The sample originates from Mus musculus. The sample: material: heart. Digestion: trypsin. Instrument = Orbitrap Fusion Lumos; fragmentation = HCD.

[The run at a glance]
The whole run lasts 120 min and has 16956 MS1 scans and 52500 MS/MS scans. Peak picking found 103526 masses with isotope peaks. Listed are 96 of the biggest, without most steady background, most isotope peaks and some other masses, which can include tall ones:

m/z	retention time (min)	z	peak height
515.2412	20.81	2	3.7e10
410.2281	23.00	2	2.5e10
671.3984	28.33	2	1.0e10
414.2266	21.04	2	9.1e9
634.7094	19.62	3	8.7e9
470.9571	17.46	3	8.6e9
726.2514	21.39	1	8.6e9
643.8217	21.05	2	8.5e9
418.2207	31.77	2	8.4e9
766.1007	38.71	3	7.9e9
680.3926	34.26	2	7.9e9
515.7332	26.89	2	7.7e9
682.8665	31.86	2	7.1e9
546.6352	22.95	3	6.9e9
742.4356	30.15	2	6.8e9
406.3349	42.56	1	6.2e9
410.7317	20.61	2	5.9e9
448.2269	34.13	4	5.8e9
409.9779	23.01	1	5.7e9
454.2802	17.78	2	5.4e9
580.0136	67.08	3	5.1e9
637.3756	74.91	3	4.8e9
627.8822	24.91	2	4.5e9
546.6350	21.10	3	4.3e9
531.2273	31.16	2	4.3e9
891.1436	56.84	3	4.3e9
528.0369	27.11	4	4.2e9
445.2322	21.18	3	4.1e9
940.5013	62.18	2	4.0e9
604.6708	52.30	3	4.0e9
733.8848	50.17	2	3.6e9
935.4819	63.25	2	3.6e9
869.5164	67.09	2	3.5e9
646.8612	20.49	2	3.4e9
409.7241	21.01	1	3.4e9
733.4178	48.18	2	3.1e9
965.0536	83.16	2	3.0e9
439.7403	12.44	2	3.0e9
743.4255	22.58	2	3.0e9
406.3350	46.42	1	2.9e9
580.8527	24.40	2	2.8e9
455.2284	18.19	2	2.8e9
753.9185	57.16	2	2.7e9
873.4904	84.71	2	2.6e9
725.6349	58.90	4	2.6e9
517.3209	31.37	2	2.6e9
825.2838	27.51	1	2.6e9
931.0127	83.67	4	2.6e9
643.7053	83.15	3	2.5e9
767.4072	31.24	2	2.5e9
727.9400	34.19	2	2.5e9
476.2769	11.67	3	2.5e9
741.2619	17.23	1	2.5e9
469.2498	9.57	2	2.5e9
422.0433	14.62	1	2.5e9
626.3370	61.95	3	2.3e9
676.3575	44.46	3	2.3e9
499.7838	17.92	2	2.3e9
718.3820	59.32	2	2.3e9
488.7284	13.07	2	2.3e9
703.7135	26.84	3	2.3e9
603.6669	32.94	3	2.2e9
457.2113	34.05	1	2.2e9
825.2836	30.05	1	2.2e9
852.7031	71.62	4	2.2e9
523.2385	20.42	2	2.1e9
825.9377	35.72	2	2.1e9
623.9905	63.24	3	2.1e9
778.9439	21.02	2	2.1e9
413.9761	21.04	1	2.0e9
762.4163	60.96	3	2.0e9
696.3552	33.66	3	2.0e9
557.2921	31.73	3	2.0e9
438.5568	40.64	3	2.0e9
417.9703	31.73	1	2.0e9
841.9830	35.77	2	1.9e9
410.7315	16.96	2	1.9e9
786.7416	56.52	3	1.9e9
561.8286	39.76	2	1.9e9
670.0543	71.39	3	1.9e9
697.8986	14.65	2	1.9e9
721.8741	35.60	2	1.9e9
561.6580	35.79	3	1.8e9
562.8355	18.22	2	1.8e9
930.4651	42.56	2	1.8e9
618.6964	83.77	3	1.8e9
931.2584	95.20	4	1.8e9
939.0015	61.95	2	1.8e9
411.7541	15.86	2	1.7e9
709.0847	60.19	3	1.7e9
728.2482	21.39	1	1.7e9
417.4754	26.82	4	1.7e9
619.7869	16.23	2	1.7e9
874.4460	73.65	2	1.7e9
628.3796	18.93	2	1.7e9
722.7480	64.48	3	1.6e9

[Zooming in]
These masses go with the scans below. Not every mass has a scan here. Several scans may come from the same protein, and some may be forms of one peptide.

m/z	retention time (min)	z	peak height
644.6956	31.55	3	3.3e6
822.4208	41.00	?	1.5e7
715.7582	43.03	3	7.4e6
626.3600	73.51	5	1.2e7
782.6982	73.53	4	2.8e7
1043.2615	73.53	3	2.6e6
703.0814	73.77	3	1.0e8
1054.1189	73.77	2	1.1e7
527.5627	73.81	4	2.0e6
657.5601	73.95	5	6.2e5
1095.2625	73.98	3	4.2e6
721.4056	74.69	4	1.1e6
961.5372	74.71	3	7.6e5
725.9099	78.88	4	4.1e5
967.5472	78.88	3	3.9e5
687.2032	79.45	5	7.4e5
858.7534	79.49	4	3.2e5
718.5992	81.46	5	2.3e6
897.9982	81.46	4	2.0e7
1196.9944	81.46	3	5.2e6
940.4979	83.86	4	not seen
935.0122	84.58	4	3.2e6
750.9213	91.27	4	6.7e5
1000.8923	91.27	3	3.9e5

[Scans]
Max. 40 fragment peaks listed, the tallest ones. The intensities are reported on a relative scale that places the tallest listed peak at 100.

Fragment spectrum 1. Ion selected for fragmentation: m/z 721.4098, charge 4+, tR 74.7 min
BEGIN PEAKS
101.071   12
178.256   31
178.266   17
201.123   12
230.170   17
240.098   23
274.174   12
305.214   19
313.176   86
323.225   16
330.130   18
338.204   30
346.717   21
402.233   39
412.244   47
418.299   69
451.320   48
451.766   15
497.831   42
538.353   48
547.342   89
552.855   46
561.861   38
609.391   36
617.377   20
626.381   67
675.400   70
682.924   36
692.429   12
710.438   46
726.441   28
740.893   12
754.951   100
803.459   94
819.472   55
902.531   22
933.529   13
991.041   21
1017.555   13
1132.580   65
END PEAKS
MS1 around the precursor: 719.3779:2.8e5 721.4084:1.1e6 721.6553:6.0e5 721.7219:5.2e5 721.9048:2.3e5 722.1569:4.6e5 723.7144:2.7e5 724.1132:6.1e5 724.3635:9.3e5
Putative IDs: {"[TMTpro]-LEQQVDDLEGSLEQE[Dehydrated]K[TMTpro]K[TMTpro]": "85%"}
Protein: Myosin-6 (Myh6, Q02566) (or a close relative)
Ion assignments:
BEGIN PEAKS
101.071   12 <Imm-Q>
178.256   31 <?>
178.266   17 <?>
201.123   12 <int SL>
230.170   17 <?>
240.098   23 <int QE[Dehydrated]>
274.174   12 <?>
305.214   19 <intact tag>
313.176   86 <?>
323.225   16 <?>
330.130   18 <int VDD>
338.204   30 <?>
346.717   21 <?>
402.233   39 <?>
412.244   47 <?>
418.299   69 <b1>
451.320   48 <y1>
451.766   15 <?>
497.831   42 <y3^2>
538.353   48 <?>
547.342   89 <b2>
552.855   46 <y4-H2O^2>
561.861   38 <y4^2>
609.391   36 <?>
617.377   20 <y5-H2O^2>
626.381   67 <y5^2>
675.400   70 <b3>
682.924   36 <y6^2>
692.429   12 <?>
710.438   46 <?>
726.441   28 <y7^2>
740.893   12 <?>
754.951   100 <y8^2>
803.459   94 <b4>
819.472   55 <y9^2>
902.531   22 <b5>
933.529   13 <y11^2>
991.041   21 <y12^2>
1017.555   13 <b6>
1132.580   65 <b7>
END PEAKS

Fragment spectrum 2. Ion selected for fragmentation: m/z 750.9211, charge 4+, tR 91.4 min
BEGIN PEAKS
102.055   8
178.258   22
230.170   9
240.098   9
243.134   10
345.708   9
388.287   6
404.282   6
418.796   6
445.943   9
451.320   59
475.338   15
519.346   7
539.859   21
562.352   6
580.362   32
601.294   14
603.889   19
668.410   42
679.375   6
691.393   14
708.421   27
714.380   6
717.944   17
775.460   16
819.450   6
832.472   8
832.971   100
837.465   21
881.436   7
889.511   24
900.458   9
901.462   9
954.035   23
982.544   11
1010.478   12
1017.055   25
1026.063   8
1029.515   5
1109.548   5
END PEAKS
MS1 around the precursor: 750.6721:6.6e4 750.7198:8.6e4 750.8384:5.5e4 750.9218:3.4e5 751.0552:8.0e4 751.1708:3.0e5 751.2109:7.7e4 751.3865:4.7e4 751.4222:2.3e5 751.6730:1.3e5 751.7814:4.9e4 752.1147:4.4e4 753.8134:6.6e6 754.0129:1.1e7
Putative IDs: {"[TMTpro]-VK[TMTpro]LEQQ[Deamidated]VDDLEGSLEQEK[TMTpro]": "95%"}
Protein: Myosin-6 (Myh6, Q02566) (or a close relative)
Ion assignments:
BEGIN PEAKS
102.055   8 <Imm-E>
178.258   22 <?>
230.170   9 <?>
240.098   9 <?>
243.134   10 <int LE>
345.708   9 <y3-H2O^2>
388.287   6 <?>
404.282   6 <b1>
418.796   6 <b2^2>
445.943   9 <?>
451.320   59 <y1>
475.338   15 <b3^2>
519.346   7 <?>
539.859   21 <b4^2>
562.352   6 <y2-H2O>
580.362   32 <y2>
601.294   14 <?>
603.889   19 <b5^2>
668.410   42 <b6^2>
679.375   6 <?>
691.393   14 <y3-NH3>
708.421   27 <y3>
714.380   6 <?>
717.944   17 <b7^2>
775.460   16 <b8^2>
819.450   6 <y4-H2O>
832.472   8 <?>
832.971   100 <b9^2>
837.465   21 <y4>
881.436   7 <?>
889.511   24 <b10^2>
900.458   9 <?>
901.462   9 <?>
954.035   23 <b11^2>
982.544   11 <b12^2>
1010.478   12 <?>
1017.055   25 <b13-H2O^2>
1026.063   8 <b13^2>
1029.515   5 <?>
1109.548   5 <?>
END PEAKS

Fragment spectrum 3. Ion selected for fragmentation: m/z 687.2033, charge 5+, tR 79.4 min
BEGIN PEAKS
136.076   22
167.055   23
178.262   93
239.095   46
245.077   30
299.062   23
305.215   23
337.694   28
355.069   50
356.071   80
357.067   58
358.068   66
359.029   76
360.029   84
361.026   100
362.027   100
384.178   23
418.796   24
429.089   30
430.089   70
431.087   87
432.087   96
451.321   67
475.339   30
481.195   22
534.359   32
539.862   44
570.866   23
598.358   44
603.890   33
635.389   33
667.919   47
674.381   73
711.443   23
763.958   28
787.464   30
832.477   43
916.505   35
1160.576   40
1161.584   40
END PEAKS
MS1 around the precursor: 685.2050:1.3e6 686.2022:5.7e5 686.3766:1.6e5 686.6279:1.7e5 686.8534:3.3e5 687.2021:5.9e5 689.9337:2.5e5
Against scan 2, this peptide measures about 431.32 Da heavier. Recurring here: that scan's b2^2, b3^2, b4^2, b5^2 and y1.
Putative IDs: {"[TMTpro]-VK[TMTpro]LEQQVDDLEGSLEQEK[TMTpro]K[TMTpro]": "99%"}
Protein: Myosin-6 (Myh6, Q02566) (or a close relative)
Ion assignments:
BEGIN PEAKS
136.076   22 <?>
167.055   23 <?>
178.262   93 <?>
239.095   46 <?>
245.077   30 <?>
299.062   23 <?>
305.215   23 <intact tag>
337.694   28 <?>
355.069   50 <?>
356.071   80 <?>
357.067   58 <?>
358.068   66 <?>
359.029   76 <?>
360.029   84 <?>
361.026   100 <?>
362.027   100 <?>
384.178   23 <?>
418.796   24 <b2^2>
429.089   30 <?>
430.089   70 <?>
431.087   87 <?>
432.087   96 <?>
451.321   67 <y1>
475.339   30 <b3^2>
481.195   22 <?>
534.359   32 <?>
539.862   44 <b4^2>
570.866   23 <y4^2>
598.358   44 <?>
603.890   33 <b5^2>
635.389   33 <y5^2>
667.919   47 <b6^2>
674.381   73 <?>
711.443   23 <?>
763.958   28 <y8^2>
787.464   30 <?>
832.477   43 <b9^2>
916.505   35 <?>
1160.576   40 <?>
1161.584   40 <?>
END PEAKS

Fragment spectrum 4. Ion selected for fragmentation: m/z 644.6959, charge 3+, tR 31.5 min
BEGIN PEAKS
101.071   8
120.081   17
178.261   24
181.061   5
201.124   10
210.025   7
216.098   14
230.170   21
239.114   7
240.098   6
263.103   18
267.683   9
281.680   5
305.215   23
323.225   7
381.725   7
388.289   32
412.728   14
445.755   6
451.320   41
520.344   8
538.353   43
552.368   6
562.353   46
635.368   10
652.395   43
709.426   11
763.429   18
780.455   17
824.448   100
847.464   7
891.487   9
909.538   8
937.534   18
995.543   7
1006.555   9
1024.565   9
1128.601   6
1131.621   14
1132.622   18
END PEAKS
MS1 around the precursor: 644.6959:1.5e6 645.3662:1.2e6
Putative IDs: {"K[TMTpro]EFDISQQNSK[TMTpro]": "80%", "[TMTpro]-KEFDISQQNSK[TMTpro]": "20%"}
Protein: Myosin-6 (Myh6, Q02566)
Ion assignments (top candidate):
BEGIN PEAKS
101.071   8 <Imm-Q>
120.081   17 <Imm-F>
178.261   24 <?>
181.061   5 <?>
201.124   10 <int IS>
210.025   7 <?>
216.098   14 <int SQ>
230.170   21 <?>
239.114   7 <?>
240.098   6 <?>
263.103   18 <int FD>
267.683   9 <?>
281.680   5 <b2^2>
305.215   23 <intact tag>
323.225   7 <?>
381.725   7 <y4-H2O^2>
388.289   32 <?>
412.728   14 <b4^2>
445.755   6 <y5-H2O^2>
451.320   41 <y1>
520.344   8 <y2-H2O>
538.353   43 <y2>
552.368   6 <?>
562.353   46 <b2>
635.368   10 <y3-NH3>
652.395   43 <y3>
709.426   11 <b3>
763.429   18 <y4-NH3>
780.455   17 <y4>
824.448   100 <b4>
847.464   7 <?>
891.487   9 <y5-NH3>
909.538   8 <a5>
937.534   18 <b5>
995.543   7 <y6>
1006.555   9 <b6-H2O>
1024.565   9 <b6>
1128.601   6 <?>
1131.621   14 <?>
1132.622   18 <?>
END PEAKS

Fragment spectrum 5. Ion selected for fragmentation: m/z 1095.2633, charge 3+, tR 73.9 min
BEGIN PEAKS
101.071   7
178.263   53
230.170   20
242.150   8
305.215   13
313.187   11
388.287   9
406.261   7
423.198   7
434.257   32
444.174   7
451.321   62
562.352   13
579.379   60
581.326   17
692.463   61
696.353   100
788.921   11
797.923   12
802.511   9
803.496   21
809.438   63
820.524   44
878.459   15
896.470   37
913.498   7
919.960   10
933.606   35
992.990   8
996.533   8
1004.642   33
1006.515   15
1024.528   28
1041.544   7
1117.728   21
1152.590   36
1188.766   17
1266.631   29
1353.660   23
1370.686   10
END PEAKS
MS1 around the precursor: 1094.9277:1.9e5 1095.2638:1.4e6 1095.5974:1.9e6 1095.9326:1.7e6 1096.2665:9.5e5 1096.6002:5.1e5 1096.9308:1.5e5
Putative IDs: {"EFDISQQNSK[TMTpro]IEDEQALALQLQK[TMTpro]": "90%"}
Protein: Myosin-6 (Myh6, Q02566)
Ion assignments:
BEGIN PEAKS
101.071   7 <Imm-Q>
178.263   53 <?>
230.170   20 <?>
242.150   8 <int LQ>
305.215   13 <intact tag>
313.187   11 <int QAL>
388.287   9 <?>
406.261   7 <?>
423.198   7 <?>
434.257   32 <?>
444.174   7 <int DEQA>
451.321   62 <y1>
562.352   13 <y2-NH3>
579.379   60 <y2>
581.326   17 <?>
692.463   61 <y3>
696.353   100 <?>
788.921   11 <b11-H2O^2>
797.923   12 <b11^2>
802.511   9 <y4-H2O>
803.496   21 <y4-NH3>
809.438   63 <?>
820.524   44 <y4>
878.459   15 <?>
896.470   37 <?>
913.498   7 <?>
919.960   10 <b13^2>
933.606   35 <y5>
992.990   8 <?>
996.533   8 <?>
1004.642   33 <y6>
1006.515   15 <?>
1024.528   28 <?>
1041.544   7 <?>
1117.728   21 <y7>
1152.590   36 <?>
1188.766   17 <y8>
1266.631   29 <?>
1353.660   23 <?>
1370.686   10 <?>
END PEAKS

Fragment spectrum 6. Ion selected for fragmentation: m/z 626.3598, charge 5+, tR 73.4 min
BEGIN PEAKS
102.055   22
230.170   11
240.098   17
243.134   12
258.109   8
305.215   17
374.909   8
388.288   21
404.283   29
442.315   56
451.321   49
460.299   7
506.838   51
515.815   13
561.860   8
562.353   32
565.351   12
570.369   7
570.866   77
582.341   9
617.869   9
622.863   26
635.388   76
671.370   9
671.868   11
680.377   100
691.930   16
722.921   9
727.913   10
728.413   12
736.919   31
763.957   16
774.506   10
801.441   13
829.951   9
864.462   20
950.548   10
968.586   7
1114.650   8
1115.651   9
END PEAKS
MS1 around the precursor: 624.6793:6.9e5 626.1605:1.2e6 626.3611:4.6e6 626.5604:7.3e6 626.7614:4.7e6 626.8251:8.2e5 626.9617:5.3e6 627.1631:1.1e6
Compared with scan 3, this peptide measures about 304.22 Da lighter. Recurring here: scan 3's y1, y4^2, y5^2 and y8^2. Moved by the same mass, divided by the ion's charge: that scan's b6^2 to 515.815, b9^2 to 680.377.
Putative IDs: {"VK[TMTpro]LEQQVDDLEGSLEQEK[TMTpro]K[TMTpro]": "99%"}
Protein: Myosin-6 (Myh6, Q02566) (or a close relative)
Ion assignments:
BEGIN PEAKS
102.055   22 <Imm-E>
230.170   11 <?>
240.098   17 <int EQ-H2O>
243.134   12 <int LE>
258.109   8 <int EQ>
305.215   17 <intact tag>
374.909   8 <?>
388.288   21 <?>
404.283   29 <?>
442.315   56 <y2^2>
451.321   49 <y1>
460.299   7 <?>
506.838   51 <y3^2>
515.815   13 <b6^2>
561.860   8 <y4-H2O^2>
562.353   32 <y4-NH3^2>
565.351   12 <b7^2>
570.369   7 <?>
570.866   77 <y4^2>
582.341   9 <?>
617.869   9 <?>
622.863   26 <b8^2>
635.388   76 <y5^2>
671.370   9 <b9-H2O^2>
671.868   11 <b9-NH3^2>
680.377   100 <b9^2>
691.930   16 <y6^2>
722.921   9 <?>
727.913   10 <b10-H2O^2>
728.413   12 <b10-H2O^2 isotope>
736.919   31 <b10^2>
763.957   16 <y8^2>
774.506   10 <b4>
801.441   13 <b11^2>
829.951   9 <b12^2>
864.462   20 <b13-H2O^2>
950.548   10 <?>
968.586   7 <?>
1114.650   8 <?>
1115.651   9 <?>
END PEAKS

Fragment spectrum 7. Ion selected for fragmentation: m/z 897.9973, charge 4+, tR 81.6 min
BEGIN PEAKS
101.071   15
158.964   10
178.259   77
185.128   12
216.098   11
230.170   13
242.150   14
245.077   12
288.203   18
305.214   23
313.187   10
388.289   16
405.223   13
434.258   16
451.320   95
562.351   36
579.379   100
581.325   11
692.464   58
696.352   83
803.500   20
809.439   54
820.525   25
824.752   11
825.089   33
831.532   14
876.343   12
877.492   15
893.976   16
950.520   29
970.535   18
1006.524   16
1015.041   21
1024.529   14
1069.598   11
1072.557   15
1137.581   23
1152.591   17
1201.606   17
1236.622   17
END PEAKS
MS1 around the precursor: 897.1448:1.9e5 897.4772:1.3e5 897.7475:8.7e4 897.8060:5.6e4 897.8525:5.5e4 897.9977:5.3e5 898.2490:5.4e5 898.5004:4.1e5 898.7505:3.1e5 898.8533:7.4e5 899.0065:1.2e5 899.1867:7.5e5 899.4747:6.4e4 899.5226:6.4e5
Against scan 5, the neutral mass is about 305.19 Da heavier. The peaks in common include that scan's y1, y2, y3 and y4. Shifted by that mass, divided by the ion's charge: scan 5's b11^2 to 950.520, b13^2 to 1072.557.
Putative IDs: {"[TMTpro]-EFDISQQN[Deamidated]SK[TMTpro]IEDEQALALQLQK[TMTpro]": "85%", "[TMTpro]-EFDISQQ[Deamidated]NSK[TMTpro]IEDEQALALQLQK[TMTpro]": "10%"}
Protein: Myosin-6 (Myh6, Q02566)
Ion assignments (top candidate):
BEGIN PEAKS
101.071   15 <Imm-Q>
158.964   10 <?>
178.259   77 <?>
185.128   12 <int AL>
216.098   11 <int SQ>
230.170   13 <?>
242.150   14 <int LQ>
245.077   12 <int ED>
288.203   18 <?>
305.214   23 <intact tag>
313.187   10 <int QAL>
388.289   16 <?>
405.223   13 <?>
434.258   16 <b1>
451.320   95 <y1>
562.351   36 <y2-NH3>
579.379   100 <y2>
581.325   11 <b2>
692.464   58 <y3>
696.352   83 <b3>
803.500   20 <y4-NH3>
809.439   54 <b4>
820.525   25 <y4>
824.752   11 <?>
825.089   33 <?>
831.532   14 <?>
876.343   12 <?>
877.492   15 <?>
893.976   16 <b10^2>
950.520   29 <b11^2>
970.535   18 <?>
1006.524   16 <b6-H2O>
1015.041   21 <b12^2>
1024.529   14 <b6>
1069.598   11 <?>
1072.557   15 <b13^2>
1137.581   23 <?>
1152.591   17 <b7>
1201.606   17 <?>
1236.622   17 <b16^2>
END PEAKS

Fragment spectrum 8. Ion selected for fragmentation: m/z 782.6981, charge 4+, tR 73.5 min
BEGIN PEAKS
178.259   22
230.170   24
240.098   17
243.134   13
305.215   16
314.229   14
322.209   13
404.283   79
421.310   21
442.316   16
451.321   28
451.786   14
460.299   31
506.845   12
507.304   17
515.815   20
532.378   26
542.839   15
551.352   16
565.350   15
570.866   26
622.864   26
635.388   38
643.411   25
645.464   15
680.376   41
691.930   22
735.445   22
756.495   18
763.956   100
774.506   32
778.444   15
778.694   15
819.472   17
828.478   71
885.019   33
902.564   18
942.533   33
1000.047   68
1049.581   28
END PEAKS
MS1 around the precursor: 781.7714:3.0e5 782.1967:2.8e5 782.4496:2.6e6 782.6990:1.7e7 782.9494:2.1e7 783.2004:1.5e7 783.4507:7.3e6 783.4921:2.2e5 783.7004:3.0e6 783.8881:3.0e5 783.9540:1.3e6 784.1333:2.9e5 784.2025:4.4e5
Same neutral mass as scan 6, in a different charge state and at about the same time. Shared peaks include that scan's b8^2, b9^2, y1, y2^2, y4^2, y5^2, y6^2 and y8^2.
Putative IDs: {"VK[TMTpro]LEQQVDDLEGSLEQEK[TMTpro]K[TMTpro]": "99%"}
Protein: Myosin-6 (Myh6, Q02566) (or a close relative)
Ion assignments:
BEGIN PEAKS
178.259   22 <?>
230.170   24 <?>
240.098   17 <?>
243.134   13 <int LE>
305.215   16 <intact tag>
314.229   14 <b3-H2O^2>
322.209   13 <?>
404.283   79 <?>
421.310   21 <?>
442.316   16 <y2^2>
451.321   28 <y1>
451.786   14 <b5^2>
460.299   31 <?>
506.845   12 <?>
507.304   17 <b6-NH3^2>
515.815   20 <b6^2>
532.378   26 <b2>
542.839   15 <?>
551.352   16 <?>
565.350   15 <b7^2>
570.866   26 <y4^2>
622.864   26 <b8^2>
635.388   38 <y5^2>
643.411   25 <?>
645.464   15 <b3>
680.376   41 <b9^2>
691.930   22 <y6^2>
735.445   22 <y7^2>
756.495   18 <b4-H2O>
763.956   100 <y8^2>
774.506   32 <b4>
778.444   15 <prec-NH3^4>
778.694   15 <prec-NH3^4 isotope>
819.472   17 <y9-H2O^2>
828.478   71 <y9^2>
885.019   33 <y10^2>
902.564   18 <b5>
942.533   33 <y11^2>
1000.047   68 <y12^2>
1049.581   28 <y13^2>
END PEAKS

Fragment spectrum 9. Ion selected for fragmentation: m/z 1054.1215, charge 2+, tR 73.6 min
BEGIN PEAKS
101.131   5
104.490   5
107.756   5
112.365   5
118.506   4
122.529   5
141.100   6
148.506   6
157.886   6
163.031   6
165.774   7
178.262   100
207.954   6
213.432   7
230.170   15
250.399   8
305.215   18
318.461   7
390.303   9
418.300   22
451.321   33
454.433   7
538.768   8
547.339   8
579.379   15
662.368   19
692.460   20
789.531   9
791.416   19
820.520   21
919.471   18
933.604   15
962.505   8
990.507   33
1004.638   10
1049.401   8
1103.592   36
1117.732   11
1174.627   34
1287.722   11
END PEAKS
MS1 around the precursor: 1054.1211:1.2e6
Compared with scan 5, this peptide measures about 1176.54 Da lighter. Recurring here: scan 5's y1, y2, y3, y4, y5, y6 and y7.
Putative IDs: {"[TMTpro]-IEDEQALALQLQK[TMTpro]": "99%"}
Protein: Myosin-6 (Myh6, Q02566)
Ion assignments:
BEGIN PEAKS
101.131   5 <?>
104.490   5 <?>
107.756   5 <?>
112.365   5 <?>
118.506   4 <?>
122.529   5 <?>
141.100   6 <?>
148.506   6 <?>
157.886   6 <?>
163.031   6 <?>
165.774   7 <?>
178.262   100 <?>
207.954   6 <?>
213.432   7 <?>
230.170   15 <?>
250.399   8 <?>
305.215   18 <intact tag>
318.461   7 <?>
390.303   9 <a1>
418.300   22 <b1>
451.321   33 <y1>
454.433   7 <?>
538.768   8 <?>
547.339   8 <b2>
579.379   15 <y2>
662.368   19 <b3>
692.460   20 <y3>
789.531   9 <?>
791.416   19 <b4>
820.520   21 <y4>
919.471   18 <b5>
933.604   15 <y5>
962.505   8 <a6>
990.507   33 <b6>
1004.638   10 <y6>
1049.401   8 <?>
1103.592   36 <b7>
1117.732   11 <y7>
1174.627   34 <b8>
1287.722   11 <b9>
END PEAKS

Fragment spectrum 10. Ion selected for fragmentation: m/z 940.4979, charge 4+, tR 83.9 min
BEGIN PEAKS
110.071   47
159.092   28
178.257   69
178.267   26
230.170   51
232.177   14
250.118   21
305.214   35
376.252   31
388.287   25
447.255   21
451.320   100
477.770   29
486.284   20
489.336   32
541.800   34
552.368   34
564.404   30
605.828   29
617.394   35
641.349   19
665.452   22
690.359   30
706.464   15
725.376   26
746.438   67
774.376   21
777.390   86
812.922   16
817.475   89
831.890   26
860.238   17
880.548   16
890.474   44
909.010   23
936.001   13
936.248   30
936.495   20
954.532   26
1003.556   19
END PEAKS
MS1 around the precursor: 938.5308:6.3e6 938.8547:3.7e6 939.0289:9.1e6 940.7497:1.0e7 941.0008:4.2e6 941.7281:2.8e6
Putative IDs: {"[TMTpro]-ALQEAHQQALDDLQAEEDK[TMTpro]VNTLTK[TMTpro] and a calcium ion in place of two protons (+37.947 Da), position not fixed by the fragments": "90%"}
Protein: Myosin-6 (Myh6, Q02566) (or a close relative)
Ion assignments:
BEGIN PEAKS
110.071   47 <Imm-H>
159.092   28 <?>
178.257   69 <?>
178.267   26 <?>
230.170   51 <?>
232.177   14 <?>
250.118   21 <?>
305.214   35 <intact tag>
376.252   31 <b1>
388.287   25 <?>
447.255   21 <?>
451.320   100 <y1>
477.770   29 <b6^2>
486.284   20 <?>
489.336   32 <b2>
541.800   34 <b7^2>
552.368   34 <y2>
564.404   30 <?>
605.828   29 <b8^2>
617.394   35 <b3>
641.349   19 <b9^2>
665.452   22 <y3>
690.359   30 <?>
706.464   15 <y7^2>
725.376   26 <?>
746.438   67 <b4>
774.376   21 <?>
777.390   86 <?>
812.922   16 <b12^2>
817.475   89 <b5>
831.890   26 <?>
860.238   17 <?>
880.548   16 <y5>
890.474   44 <?>
909.010   23 <?>
936.001   13 <prec-H2O^4>
936.248   30 <prec-NH3^4>
936.495   20 <prec-NH3^4 isotope>
954.532   26 <b6>
1003.556   19 <?>
END PEAKS

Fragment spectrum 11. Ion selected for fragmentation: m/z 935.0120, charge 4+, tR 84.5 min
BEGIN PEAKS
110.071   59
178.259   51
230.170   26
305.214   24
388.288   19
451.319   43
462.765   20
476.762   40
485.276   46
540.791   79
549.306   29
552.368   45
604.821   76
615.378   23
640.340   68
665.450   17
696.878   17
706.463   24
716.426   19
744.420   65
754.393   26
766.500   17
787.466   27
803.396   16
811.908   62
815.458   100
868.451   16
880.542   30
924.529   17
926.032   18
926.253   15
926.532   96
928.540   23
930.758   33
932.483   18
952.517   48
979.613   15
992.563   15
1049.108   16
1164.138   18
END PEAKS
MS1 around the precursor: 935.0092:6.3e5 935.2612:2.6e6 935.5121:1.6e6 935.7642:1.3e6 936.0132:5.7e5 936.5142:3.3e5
Putative IDs: {"[TMTpro]-ALQEAH[Oxidation]QQALDDLQAEEDK[TMTpro]VNTLTK[TMTpro]": "35%"}
Protein: Myosin-6 (Myh6, Q02566) (or a close relative), if the peptide is right
Ion assignments:
BEGIN PEAKS
110.071   59 <Imm-H>
178.259   51 <?>
230.170   26 <?>
305.214   24 <intact tag>
388.288   19 <?>
451.319   43 <y1>
462.765   20 <?>
476.762   40 <b6-H2O^2>
485.276   46 <?>
540.791   79 <b7-H2O^2>
549.306   29 <?>
552.368   45 <y2>
604.821   76 <b8-H2O^2>
615.378   23 <?>
640.340   68 <b9-H2O^2>
665.450   17 <y3>
696.878   17 <b10-H2O^2>
706.463   24 <y7^2>
716.426   19 <?>
744.420   65 <?>
754.393   26 <b11-H2O^2>
766.500   17 <y4>
787.466   27 <?>
803.396   16 <?>
811.908   62 <b12-H2O^2>
815.458   100 <?>
868.451   16 <b13-H2O^2>
880.542   30 <y5>
924.529   17 <?>
926.032   18 <?>
926.253   15 <?>
926.532   96 <?>
928.540   23 <y11^2>
930.758   33 <prec-NH3^4>
932.483   18 <b14-H2O^2>
952.517   48 <b6-H2O>
979.613   15 <y6>
992.563   15 <y12^2>
1049.108   16 <y13^2>
1164.138   18 <y15^2>
END PEAKS

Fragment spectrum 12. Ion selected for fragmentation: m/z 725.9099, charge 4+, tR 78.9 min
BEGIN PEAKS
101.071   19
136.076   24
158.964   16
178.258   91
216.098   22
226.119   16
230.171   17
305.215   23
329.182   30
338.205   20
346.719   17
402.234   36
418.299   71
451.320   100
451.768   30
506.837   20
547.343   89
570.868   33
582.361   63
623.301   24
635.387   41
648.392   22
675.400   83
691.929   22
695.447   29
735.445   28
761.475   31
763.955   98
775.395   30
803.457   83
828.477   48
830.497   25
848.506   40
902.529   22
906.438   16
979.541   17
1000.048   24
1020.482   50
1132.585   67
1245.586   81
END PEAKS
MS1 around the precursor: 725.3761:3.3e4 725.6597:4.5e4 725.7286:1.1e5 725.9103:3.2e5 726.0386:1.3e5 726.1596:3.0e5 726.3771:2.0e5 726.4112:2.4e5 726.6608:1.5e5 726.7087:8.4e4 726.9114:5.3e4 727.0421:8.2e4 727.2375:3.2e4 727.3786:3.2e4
Relative to scan 1, this peptide measures about 18.00 Da heavier. Recurring here: scan 1's b1, b2, b3, b4, b5, b7 and y1. Shifted by that mass, divided by the ion's charge: scan 1's y3^2 to 506.837, y4^2 to 570.868, y5^2 to 635.387, y6^2 to 691.929, y7^2 to 735.445.
Putative IDs: {"[TMTpro]-LEQQVDDLEGSLEQEK[TMTpro]K[TMTpro]": "99%"}
Protein: Myosin-6 (Myh6, Q02566) (or a close relative)
Ion assignments:
BEGIN PEAKS
101.071   19 <Imm-Q>
136.076   24 <?>
158.964   16 <?>
178.258   91 <?>
216.098   22 <?>
226.119   16 <?>
230.171   17 <?>
305.215   23 <intact tag>
329.182   30 <?>
338.205   20 <?>
346.719   17 <?>
402.234   36 <?>
418.299   71 <b1>
451.320   100 <y1>
451.768   30 <?>
506.837   20 <y3^2>
547.343   89 <b2>
570.868   33 <y4^2>
582.361   63 <?>
623.301   24 <?>
635.387   41 <y5^2>
648.392   22 <?>
675.400   83 <b3>
691.929   22 <y6^2>
695.447   29 <?>
735.445   28 <y7^2>
761.475   31 <?>
763.955   98 <y8^2>
775.395   30 <?>
803.457   83 <b4>
828.477   48 <y9^2>
830.497   25 <?>
848.506   40 <?>
902.529   22 <b5>
906.438   16 <?>
979.541   17 <?>
1000.048   24 <y12^2>
1020.482   50 <?>
1132.585   67 <b7>
1245.586   81 <?>
END PEAKS
Probable second peptide in the scan: [TMTpro]-LTELSMQDEELMK[TMTpro]/3 at m/z 725.73, with 582.361: y2; 648.392: b3; 695.447: y3; 761.475: b4; 848.506: b5; 979.541: b6

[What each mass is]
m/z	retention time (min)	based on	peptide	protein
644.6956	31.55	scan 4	K[TMTpro]EFDISQQNSK[TMTpro] (site uncertain)	Myh6
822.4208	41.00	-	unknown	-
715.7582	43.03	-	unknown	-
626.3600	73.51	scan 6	VK[TMTpro]LEQQVDDLEGSLEQEK[TMTpro]K[TMTpro]	Myh6 (or a close relative)
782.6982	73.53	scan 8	VK[TMTpro]LEQQVDDLEGSLEQEK[TMTpro]K[TMTpro]	Myh6 (or a close relative)
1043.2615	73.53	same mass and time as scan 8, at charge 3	VK[TMTpro]LEQQVDDLEGSLEQEK[TMTpro]K[TMTpro]	Myh6 (or a close relative)
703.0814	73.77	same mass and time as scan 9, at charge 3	[TMTpro]-IEDEQALALQLQK[TMTpro]	Myh6
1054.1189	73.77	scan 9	[TMTpro]-IEDEQALALQLQK[TMTpro]	Myh6
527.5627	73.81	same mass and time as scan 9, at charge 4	[TMTpro]-IEDEQALALQLQK[TMTpro]	Myh6
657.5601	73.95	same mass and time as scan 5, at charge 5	EFDISQQNSK[TMTpro]IEDEQALALQLQK[TMTpro]	Myh6
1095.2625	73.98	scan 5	EFDISQQNSK[TMTpro]IEDEQALALQLQK[TMTpro]	Myh6
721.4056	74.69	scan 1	[TMTpro]-LEQQVDDLEGSLEQE[Dehydrated]K[TMTpro]K[TMTpro]	Myh6 (or a close relative)
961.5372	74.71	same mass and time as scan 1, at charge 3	[TMTpro]-LEQQVDDLEGSLEQE[Dehydrated]K[TMTpro]K[TMTpro]	Myh6 (or a close relative)
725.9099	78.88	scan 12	[TMTpro]-LEQQVDDLEGSLEQEK[TMTpro]K[TMTpro]	Myh6 (or a close relative)
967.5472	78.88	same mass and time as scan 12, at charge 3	[TMTpro]-LEQQVDDLEGSLEQEK[TMTpro]K[TMTpro]	Myh6 (or a close relative)
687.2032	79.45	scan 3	[TMTpro]-VK[TMTpro]LEQQVDDLEGSLEQEK[TMTpro]K[TMTpro]	Myh6 (or a close relative)
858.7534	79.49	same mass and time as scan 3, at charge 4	[TMTpro]-VK[TMTpro]LEQQVDDLEGSLEQEK[TMTpro]K[TMTpro]	Myh6 (or a close relative)
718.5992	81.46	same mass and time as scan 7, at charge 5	[TMTpro]-EFDISQQN[Deamidated]SK[TMTpro]IEDEQALALQLQK[TMTpro] (site uncertain)	Myh6
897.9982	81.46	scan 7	[TMTpro]-EFDISQQN[Deamidated]SK[TMTpro]IEDEQALALQLQK[TMTpro] (site uncertain)	Myh6
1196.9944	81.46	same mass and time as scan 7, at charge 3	[TMTpro]-EFDISQQN[Deamidated]SK[TMTpro]IEDEQALALQLQK[TMTpro] (site uncertain)	Myh6
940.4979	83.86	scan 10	[TMTpro]-ALQEAHQQALDDLQAEEDK[TMTpro]VNTLTK[TMTpro] with a calcium ion in place of two protons (+37.947 Da) (unlocalised)	Myh6 (or a close relative)
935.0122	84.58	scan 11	[TMTpro]-ALQEAH[Oxidation]QQALDDLQAEEDK[TMTpro]VNTLTK[TMTpro] (only a guess)	Myh6 (or a close relative), if the peptide is right
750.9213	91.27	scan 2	[TMTpro]-VK[TMTpro]LEQQ[Deamidated]VDDLEGSLEQEK[TMTpro]	Myh6 (or a close relative)
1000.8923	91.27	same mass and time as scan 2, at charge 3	[TMTpro]-VK[TMTpro]LEQQ[Deamidated]VDDLEGSLEQEK[TMTpro]	Myh6 (or a close relative)

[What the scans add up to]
- Scans 1, 2, 3, 4, 5, 6, 7, 8, 9, 10 and 12: 7 peptides of Myosin-6 (Myh6, Q02566). These scans cover residues 1000-1024, 1027-1045 and 1085-1108 of its 1938 residues. 4 of the peptides could also come from a close relative. Scan 11 may belong here too.